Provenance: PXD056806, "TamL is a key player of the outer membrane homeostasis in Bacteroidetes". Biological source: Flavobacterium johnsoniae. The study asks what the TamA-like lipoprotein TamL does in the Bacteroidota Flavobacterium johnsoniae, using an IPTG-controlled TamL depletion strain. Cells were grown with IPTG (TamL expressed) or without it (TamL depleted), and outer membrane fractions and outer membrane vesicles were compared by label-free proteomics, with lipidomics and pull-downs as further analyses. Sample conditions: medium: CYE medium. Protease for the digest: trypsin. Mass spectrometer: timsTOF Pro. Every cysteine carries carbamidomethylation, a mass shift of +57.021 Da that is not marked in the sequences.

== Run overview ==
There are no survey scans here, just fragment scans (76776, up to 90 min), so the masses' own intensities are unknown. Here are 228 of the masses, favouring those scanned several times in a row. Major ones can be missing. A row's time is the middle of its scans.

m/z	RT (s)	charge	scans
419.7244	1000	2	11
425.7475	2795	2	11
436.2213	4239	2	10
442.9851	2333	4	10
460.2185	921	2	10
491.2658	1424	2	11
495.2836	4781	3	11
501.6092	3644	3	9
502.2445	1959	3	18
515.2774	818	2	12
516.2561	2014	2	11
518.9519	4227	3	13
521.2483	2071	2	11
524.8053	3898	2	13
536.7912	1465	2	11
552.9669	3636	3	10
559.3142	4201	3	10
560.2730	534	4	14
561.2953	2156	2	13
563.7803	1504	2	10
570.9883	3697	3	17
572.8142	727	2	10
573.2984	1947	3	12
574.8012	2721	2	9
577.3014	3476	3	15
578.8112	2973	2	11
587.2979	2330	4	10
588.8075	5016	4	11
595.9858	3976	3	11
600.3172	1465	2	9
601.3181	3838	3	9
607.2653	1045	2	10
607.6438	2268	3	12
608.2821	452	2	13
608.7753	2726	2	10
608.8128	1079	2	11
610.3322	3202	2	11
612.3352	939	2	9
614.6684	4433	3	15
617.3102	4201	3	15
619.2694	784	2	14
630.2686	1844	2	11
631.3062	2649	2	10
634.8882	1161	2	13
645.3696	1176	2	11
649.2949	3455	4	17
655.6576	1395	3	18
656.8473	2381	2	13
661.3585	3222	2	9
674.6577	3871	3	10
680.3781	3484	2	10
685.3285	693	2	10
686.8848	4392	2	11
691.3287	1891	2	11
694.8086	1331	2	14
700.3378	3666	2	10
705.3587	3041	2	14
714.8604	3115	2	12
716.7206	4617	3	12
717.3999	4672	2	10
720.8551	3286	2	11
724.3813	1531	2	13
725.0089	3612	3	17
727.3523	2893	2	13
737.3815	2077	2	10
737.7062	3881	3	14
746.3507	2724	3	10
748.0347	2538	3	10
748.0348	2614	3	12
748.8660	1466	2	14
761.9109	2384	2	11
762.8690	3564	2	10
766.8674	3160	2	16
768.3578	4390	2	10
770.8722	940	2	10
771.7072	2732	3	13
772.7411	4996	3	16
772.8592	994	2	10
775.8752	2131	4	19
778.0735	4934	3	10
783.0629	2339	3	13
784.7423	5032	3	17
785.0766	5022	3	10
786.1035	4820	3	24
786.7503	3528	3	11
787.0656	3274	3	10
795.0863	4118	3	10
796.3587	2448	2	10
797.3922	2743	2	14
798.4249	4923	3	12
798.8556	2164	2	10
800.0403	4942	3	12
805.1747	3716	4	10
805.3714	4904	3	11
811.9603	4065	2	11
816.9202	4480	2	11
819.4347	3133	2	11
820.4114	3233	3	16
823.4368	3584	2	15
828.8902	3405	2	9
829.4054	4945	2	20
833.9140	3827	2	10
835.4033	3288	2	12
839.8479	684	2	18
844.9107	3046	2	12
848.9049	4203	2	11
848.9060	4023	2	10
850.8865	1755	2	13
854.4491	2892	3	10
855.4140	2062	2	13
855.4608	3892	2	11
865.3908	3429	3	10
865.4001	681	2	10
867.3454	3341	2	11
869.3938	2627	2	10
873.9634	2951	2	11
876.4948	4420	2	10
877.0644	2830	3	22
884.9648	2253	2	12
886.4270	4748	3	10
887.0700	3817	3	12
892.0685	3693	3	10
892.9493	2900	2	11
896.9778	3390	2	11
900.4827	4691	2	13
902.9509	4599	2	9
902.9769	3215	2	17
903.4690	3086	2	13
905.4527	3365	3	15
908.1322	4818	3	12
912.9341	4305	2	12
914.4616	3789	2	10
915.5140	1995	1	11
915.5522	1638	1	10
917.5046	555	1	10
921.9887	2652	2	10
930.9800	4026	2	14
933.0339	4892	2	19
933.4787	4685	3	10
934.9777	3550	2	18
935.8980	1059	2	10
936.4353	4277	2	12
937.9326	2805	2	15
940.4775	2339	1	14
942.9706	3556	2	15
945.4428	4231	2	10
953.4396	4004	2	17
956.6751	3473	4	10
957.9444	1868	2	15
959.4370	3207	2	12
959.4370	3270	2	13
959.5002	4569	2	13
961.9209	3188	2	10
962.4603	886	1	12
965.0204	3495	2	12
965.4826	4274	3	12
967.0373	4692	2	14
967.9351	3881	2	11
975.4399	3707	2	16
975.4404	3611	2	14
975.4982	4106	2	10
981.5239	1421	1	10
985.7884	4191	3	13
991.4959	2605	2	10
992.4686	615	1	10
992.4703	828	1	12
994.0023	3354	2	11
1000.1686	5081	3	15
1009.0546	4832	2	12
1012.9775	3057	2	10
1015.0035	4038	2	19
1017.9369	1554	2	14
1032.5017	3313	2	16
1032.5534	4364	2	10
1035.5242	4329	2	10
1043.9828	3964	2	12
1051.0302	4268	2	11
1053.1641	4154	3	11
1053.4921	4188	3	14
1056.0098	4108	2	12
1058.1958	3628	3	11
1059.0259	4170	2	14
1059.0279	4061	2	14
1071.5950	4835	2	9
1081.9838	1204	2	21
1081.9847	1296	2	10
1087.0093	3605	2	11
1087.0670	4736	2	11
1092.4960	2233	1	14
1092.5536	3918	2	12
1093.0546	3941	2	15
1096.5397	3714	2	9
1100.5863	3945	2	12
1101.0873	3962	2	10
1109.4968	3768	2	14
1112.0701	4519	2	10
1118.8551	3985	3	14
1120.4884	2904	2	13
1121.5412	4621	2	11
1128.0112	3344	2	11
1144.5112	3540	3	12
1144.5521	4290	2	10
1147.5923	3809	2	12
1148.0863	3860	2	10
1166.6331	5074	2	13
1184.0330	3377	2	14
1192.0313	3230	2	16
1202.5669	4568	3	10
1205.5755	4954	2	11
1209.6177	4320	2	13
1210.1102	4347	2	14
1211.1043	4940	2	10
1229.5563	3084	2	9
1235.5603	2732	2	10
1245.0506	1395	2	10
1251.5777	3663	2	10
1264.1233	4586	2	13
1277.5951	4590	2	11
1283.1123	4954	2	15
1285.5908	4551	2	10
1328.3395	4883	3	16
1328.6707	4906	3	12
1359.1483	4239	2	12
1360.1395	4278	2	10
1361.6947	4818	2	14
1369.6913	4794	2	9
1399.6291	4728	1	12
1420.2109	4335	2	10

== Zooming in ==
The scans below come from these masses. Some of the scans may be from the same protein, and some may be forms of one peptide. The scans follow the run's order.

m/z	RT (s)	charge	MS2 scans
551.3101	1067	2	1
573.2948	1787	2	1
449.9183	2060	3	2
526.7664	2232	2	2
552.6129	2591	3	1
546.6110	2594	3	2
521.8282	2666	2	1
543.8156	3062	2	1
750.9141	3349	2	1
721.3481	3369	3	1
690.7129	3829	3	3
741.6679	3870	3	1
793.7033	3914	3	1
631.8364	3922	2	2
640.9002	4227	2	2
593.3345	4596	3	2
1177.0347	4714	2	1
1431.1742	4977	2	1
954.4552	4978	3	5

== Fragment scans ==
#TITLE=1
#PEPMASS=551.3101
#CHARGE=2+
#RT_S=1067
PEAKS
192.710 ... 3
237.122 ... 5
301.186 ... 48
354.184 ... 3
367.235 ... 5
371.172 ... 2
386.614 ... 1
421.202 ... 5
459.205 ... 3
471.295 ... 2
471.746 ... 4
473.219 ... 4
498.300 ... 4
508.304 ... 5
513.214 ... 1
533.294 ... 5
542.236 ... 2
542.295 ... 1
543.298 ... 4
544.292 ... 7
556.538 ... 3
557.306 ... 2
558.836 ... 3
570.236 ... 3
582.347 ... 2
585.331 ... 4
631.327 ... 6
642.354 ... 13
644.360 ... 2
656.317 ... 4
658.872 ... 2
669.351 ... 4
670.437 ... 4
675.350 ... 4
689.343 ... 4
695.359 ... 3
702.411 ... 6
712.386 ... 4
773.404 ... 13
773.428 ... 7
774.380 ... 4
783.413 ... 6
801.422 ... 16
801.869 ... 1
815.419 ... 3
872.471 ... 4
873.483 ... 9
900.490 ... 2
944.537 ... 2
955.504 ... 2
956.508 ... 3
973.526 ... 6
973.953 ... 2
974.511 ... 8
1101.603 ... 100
Assignment: KTVMGGGGLPGK
Estimated confidence: very strong, 99%
Alternatives: none found
Protein: DNA gyrase subunit B (gyrB, A0A1M7C1Y7)
Identified fragments: y(3) +PGK 301.186, y(5) +GL 471.295, y(7) +GG 585.331, y(8) +G 642.354, y(9) +M 773.404, y(10) +V 872.471, y(11) +T 973.526, b(7) 631.327, b(9) +GL 801.422, b(11) +PG 955.504, b(9)-H2O 783.413, precursor-H2O(2+) 542.295

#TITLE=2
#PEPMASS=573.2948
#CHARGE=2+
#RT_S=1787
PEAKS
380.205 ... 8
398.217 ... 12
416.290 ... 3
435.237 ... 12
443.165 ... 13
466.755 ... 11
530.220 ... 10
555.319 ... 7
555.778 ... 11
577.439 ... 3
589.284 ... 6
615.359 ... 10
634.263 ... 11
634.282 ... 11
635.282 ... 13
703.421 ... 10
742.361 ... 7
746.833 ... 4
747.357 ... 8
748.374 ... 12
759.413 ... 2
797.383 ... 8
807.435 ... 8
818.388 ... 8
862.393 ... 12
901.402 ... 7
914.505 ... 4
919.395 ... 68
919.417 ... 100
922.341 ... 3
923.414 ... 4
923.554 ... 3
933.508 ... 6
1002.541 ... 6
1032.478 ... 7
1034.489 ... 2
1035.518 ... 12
Assignment: IIGDLSNEER
Estimated confidence: very strong, 99%
Alternatives: none found
Protein: KaiB-like protein (Fjoh_4009, A5FCQ5)
Identified fragments: y(5) 634.282, y(6) +L 747.357, y(7) +D 862.393, y(8) +G 919.417, y(4)-NH3 530.220, y(8)-H2O 901.402

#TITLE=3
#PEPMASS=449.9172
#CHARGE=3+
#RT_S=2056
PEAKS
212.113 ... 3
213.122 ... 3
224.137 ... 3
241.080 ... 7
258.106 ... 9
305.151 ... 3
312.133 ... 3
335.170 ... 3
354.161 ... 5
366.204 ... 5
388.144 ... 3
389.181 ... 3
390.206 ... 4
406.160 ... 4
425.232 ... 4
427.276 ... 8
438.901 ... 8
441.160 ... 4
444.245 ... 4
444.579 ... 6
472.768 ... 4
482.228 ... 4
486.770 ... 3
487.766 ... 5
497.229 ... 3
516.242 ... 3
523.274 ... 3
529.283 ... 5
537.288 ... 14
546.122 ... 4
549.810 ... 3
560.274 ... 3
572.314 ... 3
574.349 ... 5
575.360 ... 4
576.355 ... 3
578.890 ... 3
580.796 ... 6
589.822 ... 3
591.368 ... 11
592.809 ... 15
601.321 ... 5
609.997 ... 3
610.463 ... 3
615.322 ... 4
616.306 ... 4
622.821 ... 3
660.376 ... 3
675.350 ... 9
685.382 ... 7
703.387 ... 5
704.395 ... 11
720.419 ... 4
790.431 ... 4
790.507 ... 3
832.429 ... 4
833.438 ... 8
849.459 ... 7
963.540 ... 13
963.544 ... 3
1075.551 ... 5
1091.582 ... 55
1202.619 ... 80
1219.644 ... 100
Assignment: KQELEEFIRR
Estimated confidence: very strong, 98%
Alternatives: none found
Protein: Probable ATP-binding protein YbiT (SAMN05444388_10220, A0A1M6XU67)
Identified fragments: y(4) 591.368, y(5) +E 720.419, y(6) +E 849.459, y(6)(2+) 425.232, y(8) +EL 1091.582, y(9) +Q 1219.644, y(3)-NH3 427.276, y(4)-NH3 574.349, y(5)-NH3 703.387, y(6)-NH3 832.429, y(7)-H2O(2+) 472.768, y(8)-H2O(2+) 537.288, y(9)-NH3 1202.619, y(9)-H2O(2+) 601.321, precursor-NH3(3+) 444.245, internal EEF 406.160, precursor-NH3(3+)+i 444.579

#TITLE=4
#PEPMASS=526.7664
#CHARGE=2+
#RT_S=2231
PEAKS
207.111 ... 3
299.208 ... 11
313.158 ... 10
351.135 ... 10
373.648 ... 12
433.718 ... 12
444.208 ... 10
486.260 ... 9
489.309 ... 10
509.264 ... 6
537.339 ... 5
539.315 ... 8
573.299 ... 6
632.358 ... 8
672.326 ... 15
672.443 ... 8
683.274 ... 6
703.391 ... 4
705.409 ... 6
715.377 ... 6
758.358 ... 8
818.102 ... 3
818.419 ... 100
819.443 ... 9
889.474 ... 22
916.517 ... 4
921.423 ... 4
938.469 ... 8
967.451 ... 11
Assignment: YADASGLLDK
Estimated confidence: strong, 90%
Alternatives: none found
Protein: DNA gyrase subunit B (gyrB, A0A1M7C1Y7)
Identified fragments: y(6) 632.358, y(7) +A 703.391, y(8) +D 818.419, y(9) +A 889.474, a(2) 207.111

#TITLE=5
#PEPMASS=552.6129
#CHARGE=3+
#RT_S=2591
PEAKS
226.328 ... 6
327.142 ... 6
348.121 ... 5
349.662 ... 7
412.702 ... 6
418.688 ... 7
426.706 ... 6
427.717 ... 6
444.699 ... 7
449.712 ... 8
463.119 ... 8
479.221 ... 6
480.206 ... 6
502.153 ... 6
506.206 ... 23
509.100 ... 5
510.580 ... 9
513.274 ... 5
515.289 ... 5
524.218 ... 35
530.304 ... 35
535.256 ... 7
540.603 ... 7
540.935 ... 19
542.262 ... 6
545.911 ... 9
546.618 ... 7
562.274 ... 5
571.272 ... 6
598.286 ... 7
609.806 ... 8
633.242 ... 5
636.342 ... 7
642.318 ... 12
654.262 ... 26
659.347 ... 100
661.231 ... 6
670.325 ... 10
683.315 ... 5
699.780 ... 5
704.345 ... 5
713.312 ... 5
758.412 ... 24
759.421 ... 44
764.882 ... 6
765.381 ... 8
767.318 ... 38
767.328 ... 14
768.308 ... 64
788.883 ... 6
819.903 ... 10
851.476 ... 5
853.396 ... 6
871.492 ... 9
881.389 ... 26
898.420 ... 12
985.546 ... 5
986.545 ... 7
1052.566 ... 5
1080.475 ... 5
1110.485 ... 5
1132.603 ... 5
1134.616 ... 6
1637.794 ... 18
Assignment: QSGNHFNIVENQLR
Estimated confidence: strong, 90%
Alternatives: none found
Protein: Triosephosphate isomerase (tpiA, A5FE44)
Identified fragments: y(4) 530.304, y(5) +E 659.347, y(6) +V 758.412, y(7) +I 871.492, y(8) +N 985.546, y(9) +F 1132.603, b(5) 524.218, b(8) +FNI 898.420, b(8)(2+) 449.712, y(4)-NH3 513.274, y(5)-NH3 642.318, b(5)-H2O 506.206, b(6)-NH3 654.262, b(6)-H2O(2+) 327.142, b(7)-H2O 767.318, b(7)-NH3 768.308, b(8)-NH3 881.389, precursor-H2O(3+) 546.618

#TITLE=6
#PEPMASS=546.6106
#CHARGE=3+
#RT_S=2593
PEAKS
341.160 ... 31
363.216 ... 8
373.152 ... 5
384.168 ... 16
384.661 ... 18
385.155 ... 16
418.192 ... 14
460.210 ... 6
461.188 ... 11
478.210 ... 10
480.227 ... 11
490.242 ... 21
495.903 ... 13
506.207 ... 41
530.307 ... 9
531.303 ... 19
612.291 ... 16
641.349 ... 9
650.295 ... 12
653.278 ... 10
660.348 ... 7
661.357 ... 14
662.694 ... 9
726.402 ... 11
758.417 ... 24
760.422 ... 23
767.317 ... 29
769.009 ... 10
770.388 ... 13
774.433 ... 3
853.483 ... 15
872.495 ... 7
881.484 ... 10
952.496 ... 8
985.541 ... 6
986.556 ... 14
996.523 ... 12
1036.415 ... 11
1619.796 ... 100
Assignment: QS[Dehydrated]GNHFNIVENQLR
Estimated confidence: very weak, 35%
Alternatives: none found
Protein: Triosephosphate isomerase (tpiA, A5FE44), if the peptide is right
Identified fragments: y(4) 530.307, y(6) +VE 758.417, y(8) +NI 985.541, b(5) 506.207, b(6) +F 653.278, b(7) +N 767.317, b(7)(2+) 384.168, b(9)(2+) +IV 490.242, y(5)-H2O 641.349, y(7)-H2O 853.483

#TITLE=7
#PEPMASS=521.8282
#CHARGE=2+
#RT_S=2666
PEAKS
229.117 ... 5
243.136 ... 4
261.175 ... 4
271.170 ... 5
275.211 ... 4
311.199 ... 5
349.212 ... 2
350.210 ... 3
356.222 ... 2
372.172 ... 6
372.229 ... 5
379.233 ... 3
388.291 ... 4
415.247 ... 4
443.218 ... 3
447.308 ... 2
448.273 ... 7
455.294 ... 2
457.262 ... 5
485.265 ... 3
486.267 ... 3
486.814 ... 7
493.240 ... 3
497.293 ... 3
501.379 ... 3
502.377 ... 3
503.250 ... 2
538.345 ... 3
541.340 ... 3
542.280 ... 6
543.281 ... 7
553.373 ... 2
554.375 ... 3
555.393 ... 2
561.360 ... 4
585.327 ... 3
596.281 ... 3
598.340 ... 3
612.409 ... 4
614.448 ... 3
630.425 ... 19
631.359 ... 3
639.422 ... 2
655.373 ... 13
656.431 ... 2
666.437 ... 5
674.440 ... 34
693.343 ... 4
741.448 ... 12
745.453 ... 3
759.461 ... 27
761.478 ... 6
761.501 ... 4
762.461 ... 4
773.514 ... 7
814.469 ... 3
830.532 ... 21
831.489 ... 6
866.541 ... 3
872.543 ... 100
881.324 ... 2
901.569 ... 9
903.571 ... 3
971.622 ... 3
Assignment: AVLEEIIKK
Estimated confidence: very strong, 99%
Alternatives: none found
Protein: DUF4258 domain-containing protein (SAMN05444388_11075, A0A1M5SPK0)
Identified fragments: y(2) +KK 275.211, y(3) +I 388.291, y(4) +I 501.379, y(5) +E 630.425, y(6) +E 759.461, y(7) +L 872.543, y(8) +V 971.622, b(5) 542.280, b(6) +I 655.373, y(5)-H2O 612.409, y(6)-H2O 741.448, internal LE 243.136, internal EII 356.222, internal LEEI 485.265

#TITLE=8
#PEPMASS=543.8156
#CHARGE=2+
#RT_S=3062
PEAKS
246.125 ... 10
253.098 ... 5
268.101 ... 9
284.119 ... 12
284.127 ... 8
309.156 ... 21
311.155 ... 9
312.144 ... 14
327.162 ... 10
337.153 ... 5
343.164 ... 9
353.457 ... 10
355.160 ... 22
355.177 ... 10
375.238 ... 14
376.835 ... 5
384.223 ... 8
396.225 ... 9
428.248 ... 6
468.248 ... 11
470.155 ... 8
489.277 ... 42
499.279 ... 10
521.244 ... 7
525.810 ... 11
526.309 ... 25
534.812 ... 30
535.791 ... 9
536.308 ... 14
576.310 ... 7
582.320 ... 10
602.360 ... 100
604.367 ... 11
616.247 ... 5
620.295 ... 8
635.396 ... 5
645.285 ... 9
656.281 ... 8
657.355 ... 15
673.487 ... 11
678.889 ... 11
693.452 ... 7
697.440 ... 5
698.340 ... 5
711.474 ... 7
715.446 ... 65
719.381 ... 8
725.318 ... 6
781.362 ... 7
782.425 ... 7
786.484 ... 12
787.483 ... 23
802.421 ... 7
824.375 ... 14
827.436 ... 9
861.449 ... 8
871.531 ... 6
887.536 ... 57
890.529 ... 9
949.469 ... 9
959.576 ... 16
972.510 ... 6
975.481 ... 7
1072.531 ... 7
Assignment: QATALLNSIR
Estimated confidence: very strong, 99%
Alternatives: none found
Protein: Transcription-repair-coupling factor (mfd, A5FKM8)
Identified fragments: y(3) +SIR 375.238, y(4) +N 489.277, y(5) +L 602.360, y(6) +L 715.446, y(7) +A 786.484, y(8) +T 887.536, y(6)-H2O 697.440, b(3)-NH3 284.127, b(4)-NH3 355.160, b(5)-NH3 468.248, precursor-H2O(2+) 534.812, internal LLNS 428.248

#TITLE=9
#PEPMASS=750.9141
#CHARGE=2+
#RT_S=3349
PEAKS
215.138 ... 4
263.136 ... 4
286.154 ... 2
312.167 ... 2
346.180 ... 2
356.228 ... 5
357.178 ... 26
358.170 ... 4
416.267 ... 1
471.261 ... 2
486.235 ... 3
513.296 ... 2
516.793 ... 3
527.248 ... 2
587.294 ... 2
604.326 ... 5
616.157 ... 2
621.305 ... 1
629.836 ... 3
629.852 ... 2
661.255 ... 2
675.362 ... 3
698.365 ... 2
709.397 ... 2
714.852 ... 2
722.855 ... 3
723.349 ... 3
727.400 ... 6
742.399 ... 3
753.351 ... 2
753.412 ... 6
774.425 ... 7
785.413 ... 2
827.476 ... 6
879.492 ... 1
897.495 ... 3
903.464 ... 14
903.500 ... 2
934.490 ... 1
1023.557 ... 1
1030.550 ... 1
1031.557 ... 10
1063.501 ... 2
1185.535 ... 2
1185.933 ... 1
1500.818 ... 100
Assignment: IENIKEVAGMIQR
Estimated confidence: very strong, 99%
Alternatives: none found
Protein: Transcription-repair-coupling factor (mfd, A5FKM8)
Identified fragments: y(3) +IQR 416.267, y(5) +GM 604.326, y(6) +A 675.362, y(7) +V 774.425, y(8) +E 903.464, y(9) +K 1031.557, y(11)(2+) +NI 629.852, b(3) +IEN 357.178, b(6) +IKE 727.400, b(8) +VA 897.495, y(2)-NH3 286.154, y(5)-NH3 587.294, b(6)-H2O 709.397, b(8)-H2O 879.492, a(2) 215.138, precursor-NH3(2+) 742.399, precursor 1500.818, internal NIK 356.228

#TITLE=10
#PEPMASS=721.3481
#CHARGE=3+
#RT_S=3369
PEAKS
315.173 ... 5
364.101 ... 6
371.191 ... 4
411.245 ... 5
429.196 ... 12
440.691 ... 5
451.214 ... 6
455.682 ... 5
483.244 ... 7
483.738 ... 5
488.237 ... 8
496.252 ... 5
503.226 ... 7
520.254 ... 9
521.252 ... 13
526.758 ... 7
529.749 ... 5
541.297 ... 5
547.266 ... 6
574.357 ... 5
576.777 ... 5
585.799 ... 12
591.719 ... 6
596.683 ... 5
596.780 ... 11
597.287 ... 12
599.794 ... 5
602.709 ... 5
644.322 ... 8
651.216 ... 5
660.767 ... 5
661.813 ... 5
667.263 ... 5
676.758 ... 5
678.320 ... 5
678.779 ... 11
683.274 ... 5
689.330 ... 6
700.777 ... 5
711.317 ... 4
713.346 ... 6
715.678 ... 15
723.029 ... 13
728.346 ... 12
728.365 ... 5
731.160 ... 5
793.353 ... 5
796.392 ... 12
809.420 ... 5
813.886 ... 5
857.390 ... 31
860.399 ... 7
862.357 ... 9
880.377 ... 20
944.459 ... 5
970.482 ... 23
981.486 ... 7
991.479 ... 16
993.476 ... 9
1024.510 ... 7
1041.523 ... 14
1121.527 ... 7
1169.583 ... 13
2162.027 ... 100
Assignment: KNNYSADSIQALEGMEHVR
Estimated confidence: very strong, 99%
Alternatives: none found
Protein: DNA gyrase subunit B (gyrB, A0A1M7C1Y7)
Identified fragments: y(3) +HVR 411.245, y(6) +GME 728.346, y(7) +E 857.390, y(7)(2+) 429.196, y(8) +L 970.482, y(9) +A 1041.523, y(9)(2+) 521.252, y(10) +Q 1169.583, b(4) 520.254, b(6) +SA 678.320, b(7) +D 793.353, b(8) +S 880.377, b(8)(2+) 440.691, b(9) +I 993.476, b(10) +Q 1121.527, b(11)(2+) +A 596.780, y(6)-NH3 711.317, y(10)-NH3(2+) 576.777, b(4)-NH3 503.226, b(8)-H2O 862.357, b(9)-H2O(2+) 488.237, b(12)-H2O(2+) 644.322, precursor-NH3(3+) 715.678, precursor 2162.027, internal ALEG 371.191, b(11)(2+)+i 597.287

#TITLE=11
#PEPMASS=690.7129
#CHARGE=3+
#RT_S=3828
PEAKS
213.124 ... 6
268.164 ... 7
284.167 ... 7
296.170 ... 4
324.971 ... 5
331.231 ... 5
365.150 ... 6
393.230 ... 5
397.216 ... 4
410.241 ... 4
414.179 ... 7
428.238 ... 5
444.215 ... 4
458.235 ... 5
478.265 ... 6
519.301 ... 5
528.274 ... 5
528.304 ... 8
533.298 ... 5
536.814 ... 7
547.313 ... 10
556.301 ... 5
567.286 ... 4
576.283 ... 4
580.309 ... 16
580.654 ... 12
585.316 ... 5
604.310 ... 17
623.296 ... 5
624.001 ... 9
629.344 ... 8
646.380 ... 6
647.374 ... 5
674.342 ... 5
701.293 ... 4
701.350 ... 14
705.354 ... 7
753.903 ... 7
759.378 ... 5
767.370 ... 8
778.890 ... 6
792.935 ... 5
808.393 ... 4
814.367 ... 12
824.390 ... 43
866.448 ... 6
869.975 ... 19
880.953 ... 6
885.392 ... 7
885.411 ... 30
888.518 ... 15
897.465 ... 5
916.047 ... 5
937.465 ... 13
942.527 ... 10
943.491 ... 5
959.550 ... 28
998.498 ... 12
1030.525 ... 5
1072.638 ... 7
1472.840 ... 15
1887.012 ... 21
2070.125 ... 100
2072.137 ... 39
Assignment: AIFHETDALIANKVDTALK
Estimated confidence: very strong, 99%
Alternatives: none found
Protein: Triosephosphate isomerase (tpiA, A5FE44)
Identified fragments: y(3) +ALK 331.231, y(5) +DT 547.313, y(6) +V 646.380, y(8) +NK 888.518, y(9) +A 959.550, y(10) +I 1072.638, y(10)(2+) 536.814, y(14) 1472.840, y(16)(2+) +HE 869.975, y(17)(2+) +F 943.491, b(7) 814.367, b(8) +A 885.411, b(9) +L 998.498, b(10)(2+) +I 556.301, y(6)-NH3 629.344, y(9)-NH3 942.527, y(10)-NH3(2+) 528.304, y(15)-NH3(2+) 792.935, b(14)-NH3(2+) 753.903, b(17)-NH3(2+) 897.465, precursor 2070.125, internal FHE 414.179

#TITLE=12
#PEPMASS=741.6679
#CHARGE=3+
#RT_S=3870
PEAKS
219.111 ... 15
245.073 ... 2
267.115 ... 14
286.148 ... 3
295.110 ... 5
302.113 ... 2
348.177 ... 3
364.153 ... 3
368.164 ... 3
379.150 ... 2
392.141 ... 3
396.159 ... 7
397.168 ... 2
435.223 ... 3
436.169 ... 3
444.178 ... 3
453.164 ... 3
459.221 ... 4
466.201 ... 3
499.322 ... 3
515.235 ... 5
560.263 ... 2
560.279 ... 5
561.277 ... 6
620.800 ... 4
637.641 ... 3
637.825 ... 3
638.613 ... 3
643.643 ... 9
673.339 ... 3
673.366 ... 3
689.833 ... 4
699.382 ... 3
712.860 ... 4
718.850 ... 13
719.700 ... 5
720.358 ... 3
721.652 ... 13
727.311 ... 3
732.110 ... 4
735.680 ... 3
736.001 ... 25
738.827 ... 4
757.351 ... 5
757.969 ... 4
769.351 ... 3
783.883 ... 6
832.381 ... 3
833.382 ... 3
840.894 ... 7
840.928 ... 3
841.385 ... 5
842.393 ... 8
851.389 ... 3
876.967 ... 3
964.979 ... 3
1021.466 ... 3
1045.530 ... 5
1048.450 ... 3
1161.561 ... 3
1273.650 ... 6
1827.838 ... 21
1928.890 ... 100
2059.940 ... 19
Assignment: YMTFDEYLDDEKIQEQR
Estimated confidence: very strong, 99%
Alternatives: none found
Protein: Probable ATP-binding protein YbiT (SAMN05444388_10220, A0A1M6XU67)
Identified fragments: y(4) 560.279, y(5) +I 673.366, y(8) +DEK 1045.530, y(10) +LD 1273.650, y(11)(2+) +Y 718.850, y(13)(2+) +DE 840.894, y(14) +F 1827.838, y(15) +T 1928.890, y(16) +M 2059.940, b(2) +YM 295.110, b(3) +T 396.159, y(2)-NH3 286.148, y(13)-NH3(2+) 832.381, y(16)-H2O(2+) 1021.466, a(2) 267.115, a(3) 368.164, precursor-H2O(3+) 735.680, precursor-NH3(3+) 736.001, internal TFD 364.153

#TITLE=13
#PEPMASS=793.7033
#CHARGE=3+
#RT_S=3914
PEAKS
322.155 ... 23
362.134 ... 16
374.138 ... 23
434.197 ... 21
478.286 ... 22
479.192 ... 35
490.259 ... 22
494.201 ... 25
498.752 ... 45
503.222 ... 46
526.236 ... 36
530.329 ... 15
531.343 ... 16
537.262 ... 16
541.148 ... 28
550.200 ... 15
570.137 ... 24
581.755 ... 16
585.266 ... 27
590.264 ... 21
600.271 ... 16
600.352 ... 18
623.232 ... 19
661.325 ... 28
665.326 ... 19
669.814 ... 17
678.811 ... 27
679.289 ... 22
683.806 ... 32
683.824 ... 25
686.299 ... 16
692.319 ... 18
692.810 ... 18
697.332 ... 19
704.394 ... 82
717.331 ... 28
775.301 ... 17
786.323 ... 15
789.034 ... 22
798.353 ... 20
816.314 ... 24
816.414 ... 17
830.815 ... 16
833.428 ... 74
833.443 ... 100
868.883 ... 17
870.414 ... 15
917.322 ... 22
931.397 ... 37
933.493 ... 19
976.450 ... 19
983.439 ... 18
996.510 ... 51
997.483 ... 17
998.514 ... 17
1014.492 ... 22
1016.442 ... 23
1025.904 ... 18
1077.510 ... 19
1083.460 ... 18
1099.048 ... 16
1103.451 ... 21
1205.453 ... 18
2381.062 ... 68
Assignment: INHYSGNYTFWYESSQLAAK
Estimated confidence: strong, 90%
Alternatives: none found
Protein: Probable ATP-binding protein YbiT (SAMN05444388_10220, A0A1M6XU67)
Identified fragments: y(5) 530.329, y(7) +SS 704.394, y(8) +E 833.443, y(9) +Y 996.510, y(9)(2+) 498.752, y(11)(2+) +FW 665.326, b(11)(2+) 692.319, y(8)-NH3 816.414, b(8)-H2O 931.397, b(10)-H2O(2+) 590.264, b(11)-NH3(2+) 683.806, internal WYE 479.192

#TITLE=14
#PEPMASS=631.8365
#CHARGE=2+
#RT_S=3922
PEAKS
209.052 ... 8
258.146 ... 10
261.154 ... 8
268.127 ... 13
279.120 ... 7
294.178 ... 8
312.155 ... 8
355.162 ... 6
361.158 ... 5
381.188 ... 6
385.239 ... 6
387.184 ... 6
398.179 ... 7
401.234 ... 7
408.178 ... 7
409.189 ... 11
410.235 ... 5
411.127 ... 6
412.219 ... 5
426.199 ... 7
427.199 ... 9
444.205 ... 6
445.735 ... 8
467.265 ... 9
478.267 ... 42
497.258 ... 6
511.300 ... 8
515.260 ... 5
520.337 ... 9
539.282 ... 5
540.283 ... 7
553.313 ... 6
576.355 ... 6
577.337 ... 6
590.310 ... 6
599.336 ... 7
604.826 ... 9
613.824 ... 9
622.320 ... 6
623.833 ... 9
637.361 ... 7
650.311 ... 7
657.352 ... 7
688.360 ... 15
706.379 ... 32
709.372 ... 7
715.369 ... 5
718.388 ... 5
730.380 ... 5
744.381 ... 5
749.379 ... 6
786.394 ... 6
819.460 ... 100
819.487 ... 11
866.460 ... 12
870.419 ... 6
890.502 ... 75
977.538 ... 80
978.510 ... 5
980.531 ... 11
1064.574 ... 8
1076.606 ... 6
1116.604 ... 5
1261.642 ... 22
Assignment: EGVSALEVVMTK
Estimated confidence: very strong, 99%
Alternatives: none found
Protein: DNA gyrase subunit B (gyrB, A0A1M7C1Y7)
Identified fragments: y(4) 478.267, y(5) +V 577.337, y(6) +E 706.379, y(7) +L 819.460, y(7)(2+) 410.235, y(8) +A 890.502, y(9) +S 977.538, y(10) +V 1076.606, b(5) 444.205, y(6)-H2O 688.360, y(7)-H2O(2+) 401.234, y(11)-NH3 1116.604, b(3)-H2O 268.127, b(4)-H2O 355.162, b(5)-H2O 426.199, b(6)-H2O 539.282, b(9)-H2O 866.460, a(3) 258.146

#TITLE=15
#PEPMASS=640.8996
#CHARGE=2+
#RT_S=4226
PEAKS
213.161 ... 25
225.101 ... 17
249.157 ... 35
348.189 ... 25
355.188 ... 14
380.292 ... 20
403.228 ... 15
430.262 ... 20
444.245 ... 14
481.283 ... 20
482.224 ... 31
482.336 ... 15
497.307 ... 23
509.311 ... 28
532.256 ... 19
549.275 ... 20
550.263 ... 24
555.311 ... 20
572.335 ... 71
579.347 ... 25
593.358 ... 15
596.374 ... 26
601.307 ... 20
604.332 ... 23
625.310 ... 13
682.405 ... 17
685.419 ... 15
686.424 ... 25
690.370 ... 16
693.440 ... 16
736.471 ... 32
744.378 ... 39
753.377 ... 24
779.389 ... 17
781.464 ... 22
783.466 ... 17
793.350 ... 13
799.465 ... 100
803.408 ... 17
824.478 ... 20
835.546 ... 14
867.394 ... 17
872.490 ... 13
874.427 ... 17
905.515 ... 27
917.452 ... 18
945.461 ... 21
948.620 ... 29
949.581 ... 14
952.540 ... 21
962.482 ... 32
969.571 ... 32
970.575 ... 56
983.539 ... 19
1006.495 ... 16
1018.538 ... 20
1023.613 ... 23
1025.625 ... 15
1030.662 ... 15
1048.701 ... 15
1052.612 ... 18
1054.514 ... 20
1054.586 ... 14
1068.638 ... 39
Assignment: VLVGLNIKPINT
Estimated confidence: very strong, 99%
Alternatives: none found
Protein: KaiB-like protein (Fjoh_4009, A5FCQ5)
Identified fragments: y(4) 444.245, y(5) +K 572.335, y(6) +I 685.419, y(7) +N 799.465, y(9) +GL 969.571, y(10) +V 1068.638, b(2) +VL 213.161, b(5) +VGL 482.336, b(6) +N 596.374, y(5)-NH3 555.311, y(7)-H2O 781.464, y(9)-NH3 952.540, b(6)-NH3 579.347, b(10)-NH3 1030.662

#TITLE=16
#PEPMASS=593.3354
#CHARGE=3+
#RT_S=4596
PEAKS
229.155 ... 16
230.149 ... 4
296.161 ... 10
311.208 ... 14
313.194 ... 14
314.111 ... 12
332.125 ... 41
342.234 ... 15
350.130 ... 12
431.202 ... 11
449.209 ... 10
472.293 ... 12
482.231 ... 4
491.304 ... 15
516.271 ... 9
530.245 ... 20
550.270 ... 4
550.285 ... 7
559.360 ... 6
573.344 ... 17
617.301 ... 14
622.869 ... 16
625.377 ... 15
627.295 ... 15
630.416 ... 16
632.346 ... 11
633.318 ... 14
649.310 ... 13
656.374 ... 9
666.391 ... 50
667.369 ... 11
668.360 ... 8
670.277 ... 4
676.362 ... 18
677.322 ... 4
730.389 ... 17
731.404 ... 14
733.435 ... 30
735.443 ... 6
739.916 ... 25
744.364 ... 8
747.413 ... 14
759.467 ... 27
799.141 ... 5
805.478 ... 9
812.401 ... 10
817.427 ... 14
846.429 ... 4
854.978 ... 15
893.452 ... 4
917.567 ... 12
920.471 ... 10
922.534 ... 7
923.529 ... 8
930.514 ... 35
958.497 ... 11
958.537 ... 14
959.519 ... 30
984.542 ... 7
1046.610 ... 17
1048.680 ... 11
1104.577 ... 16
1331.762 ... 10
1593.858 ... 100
Assignment: ALDFSVVELASRPVFK
Estimated confidence: very strong, 99%
Alternatives: none found
Protein: Transcription-repair-coupling factor (mfd, A5FKM8)
Identified fragments: y(6) 733.435, y(8) +LA 917.567, y(9) +E 1046.610, y(10)(2+) +V 573.344, y(11)(2+) +V 622.869, y(12) +S 1331.762, y(12)(2+) 666.391, y(13)(2+) +F 739.916, y(14) +D 1593.858, b(6) 633.318, y(4)-H2O 472.293, y(13)-NH3(2+) 731.404

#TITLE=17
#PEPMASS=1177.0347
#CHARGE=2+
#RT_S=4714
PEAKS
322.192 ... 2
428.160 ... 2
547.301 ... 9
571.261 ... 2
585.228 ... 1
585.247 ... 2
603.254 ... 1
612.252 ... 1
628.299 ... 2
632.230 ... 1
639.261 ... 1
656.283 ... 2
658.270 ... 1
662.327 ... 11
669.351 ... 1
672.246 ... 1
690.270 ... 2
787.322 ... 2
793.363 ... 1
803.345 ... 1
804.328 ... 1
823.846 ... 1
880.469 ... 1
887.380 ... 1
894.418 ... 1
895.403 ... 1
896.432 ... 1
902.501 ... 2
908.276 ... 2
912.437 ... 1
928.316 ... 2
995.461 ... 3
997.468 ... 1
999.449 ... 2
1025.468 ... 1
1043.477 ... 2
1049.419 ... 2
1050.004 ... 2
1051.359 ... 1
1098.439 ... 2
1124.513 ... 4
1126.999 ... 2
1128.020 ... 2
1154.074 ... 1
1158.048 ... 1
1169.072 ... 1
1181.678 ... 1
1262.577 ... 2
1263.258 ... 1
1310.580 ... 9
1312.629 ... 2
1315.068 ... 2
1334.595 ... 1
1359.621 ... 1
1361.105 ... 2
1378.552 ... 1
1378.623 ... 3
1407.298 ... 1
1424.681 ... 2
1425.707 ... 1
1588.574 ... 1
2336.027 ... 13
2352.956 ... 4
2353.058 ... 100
Assignment: GLGEMNAEQLWETTMDPQFR
Estimated confidence: strong, 90%
Alternatives: none found
Protein: DNA gyrase subunit B (gyrB, A0A1M7C1Y7)
Identified fragments: y(2) +FR 322.192, y(4) +PQ 547.301, y(5) +D 662.327, y(6) +M 793.363, y(7) +T 894.418, y(8) +T 995.461, y(9) +E 1124.513, y(10) +W 1310.580, b(10) 1043.477, b(6)-NH3 585.228, b(7)-NH3 656.283, b(10)-H2O 1025.468, precursor 2353.058

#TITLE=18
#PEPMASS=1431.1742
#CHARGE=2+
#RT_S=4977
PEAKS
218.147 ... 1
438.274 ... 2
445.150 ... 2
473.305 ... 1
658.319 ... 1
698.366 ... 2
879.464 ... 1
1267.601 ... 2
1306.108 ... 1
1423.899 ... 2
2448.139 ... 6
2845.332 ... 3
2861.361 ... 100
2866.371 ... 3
Assignment: EVVSPVSQAVGEMLENYLEENPNDAK
Estimated confidence: weak, 60%
Alternatives: none found
Protein: DNA gyrase subunit B (gyrB, A0A1M7C1Y7), if the peptide is right
Identified fragments: y(2) +AK 218.147, y(6) 658.319, y(23)(2+) 1267.601, b(7) 698.366, b(9)-H2O 879.464, precursor 2861.361

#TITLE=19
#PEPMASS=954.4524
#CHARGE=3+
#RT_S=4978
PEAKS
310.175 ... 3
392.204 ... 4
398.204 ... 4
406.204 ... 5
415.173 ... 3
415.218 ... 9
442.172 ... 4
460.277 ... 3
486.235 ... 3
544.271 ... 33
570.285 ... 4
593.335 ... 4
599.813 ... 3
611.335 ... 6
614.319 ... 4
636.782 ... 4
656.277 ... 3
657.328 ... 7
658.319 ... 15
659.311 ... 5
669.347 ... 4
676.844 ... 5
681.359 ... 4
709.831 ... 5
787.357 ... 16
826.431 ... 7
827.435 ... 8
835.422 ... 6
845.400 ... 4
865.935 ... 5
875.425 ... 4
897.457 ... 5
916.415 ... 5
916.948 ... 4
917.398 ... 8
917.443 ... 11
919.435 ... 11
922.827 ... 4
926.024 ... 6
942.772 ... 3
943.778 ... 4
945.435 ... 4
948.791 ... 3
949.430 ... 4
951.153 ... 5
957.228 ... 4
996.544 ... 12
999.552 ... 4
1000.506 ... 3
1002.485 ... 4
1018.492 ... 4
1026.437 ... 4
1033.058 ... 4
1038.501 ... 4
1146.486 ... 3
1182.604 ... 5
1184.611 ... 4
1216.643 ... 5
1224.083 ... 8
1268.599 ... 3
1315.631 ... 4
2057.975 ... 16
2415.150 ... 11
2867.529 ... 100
Assignment: EVVSPVSQAVGEMLENYLEENPNDAK
Estimated confidence: strong, 90%
Alternatives: none found
Protein: DNA gyrase subunit B (gyrB, A0A1M7C1Y7)
Identified fragments: y(5) 544.271, y(6) +N 658.319, y(7) +E 787.357, y(8) +E 916.415, y(22)(2+) 1224.083, y(23)(3+) +S 845.400, b(4) 415.218, b(6) +PV 611.335, b(8) +SQ 826.431, b(9) +A 897.457, b(10) +V 996.544, b(12) +GE 1182.604, b(22) 2415.150, b(3)-H2O 310.175, b(6)-H2O 593.335, b(19)-NH3 2057.975, precursor-NH3(3+) 948.791

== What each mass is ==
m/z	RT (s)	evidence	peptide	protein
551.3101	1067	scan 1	KTVMGGGGLPGK	gyrB
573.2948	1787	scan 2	IIGDLSNEER	KaiB-like protein (A5FCQ5)
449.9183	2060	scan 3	KQELEEFIRR	Probable ATP-binding protein YbiT (A0A1M6XU67)
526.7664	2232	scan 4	YADASGLLDK	gyrB
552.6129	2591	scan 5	QSGNHFNIVENQLR	tpiA
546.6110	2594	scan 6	QS[Dehydrated]GNHFNIVENQLR (only a guess)	tpiA, if the peptide is right
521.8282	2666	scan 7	AVLEEIIKK	DUF4258 domain-containing protein (A0A1M5SPK0)
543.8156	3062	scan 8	QATALLNSIR	mfd
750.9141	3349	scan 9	IENIKEVAGMIQR	mfd
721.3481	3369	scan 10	KNNYSADSIQALEGMEHVR	gyrB
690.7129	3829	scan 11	AIFHETDALIANKVDTALK	tpiA
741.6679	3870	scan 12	YMTFDEYLDDEKIQEQR	Probable ATP-binding protein YbiT (A0A1M6XU67)
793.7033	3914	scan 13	INHYSGNYTFWYESSQLAAK	Probable ATP-binding protein YbiT (A0A1M6XU67)
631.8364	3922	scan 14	EGVSALEVVMTK	gyrB
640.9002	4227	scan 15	VLVGLNIKPINT	KaiB-like protein (A5FCQ5)
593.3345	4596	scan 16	ALDFSVVELASRPVFK	mfd
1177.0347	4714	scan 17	GLGEMNAEQLWETTMDPQFR	gyrB
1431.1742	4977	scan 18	EVVSPVSQAVGEMLENYLEENPNDAK (uncertain)	gyrB, if the peptide is right
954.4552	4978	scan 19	EVVSPVSQAVGEMLENYLEENPNDAK	gyrB

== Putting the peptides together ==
- Scans 1, 4, 10, 14, 17 and 19: 6 peptides of DNA gyrase subunit B (gyrB, A0A1M7C1Y7). These scans cover residues 7-25, 90-101, 306-315, 354-379, 405-416 and 584-603 of its 646 residues. Scan 18 may belong here too.
- Scans 2 and 15: 2 peptides of KaiB-like protein (Fjoh_4009, A5FCQ5). These scans cover residues 76-97 of its 97 residues.
- Scans 3, 12 and 13: 3 peptides of Probable ATP-binding protein YbiT (SAMN05444388_10220, A0A1M6XU67). These scans cover residues 228-247, 260-269 and 517-533 of its 539 residues.
- Scans 5 and 11: 2 peptides of Triosephosphate isomerase (tpiA, A5FE44). These scans cover residues 100-118 and 135-148 of its 250 residues. Scan 6 may belong here too.
- Scans 8, 9 and 16: 3 peptides of Transcription-repair-coupling factor (mfd, A5FKM8). These scans cover residues 302-317, 780-792 and 1025-1034 of its 1121 residues.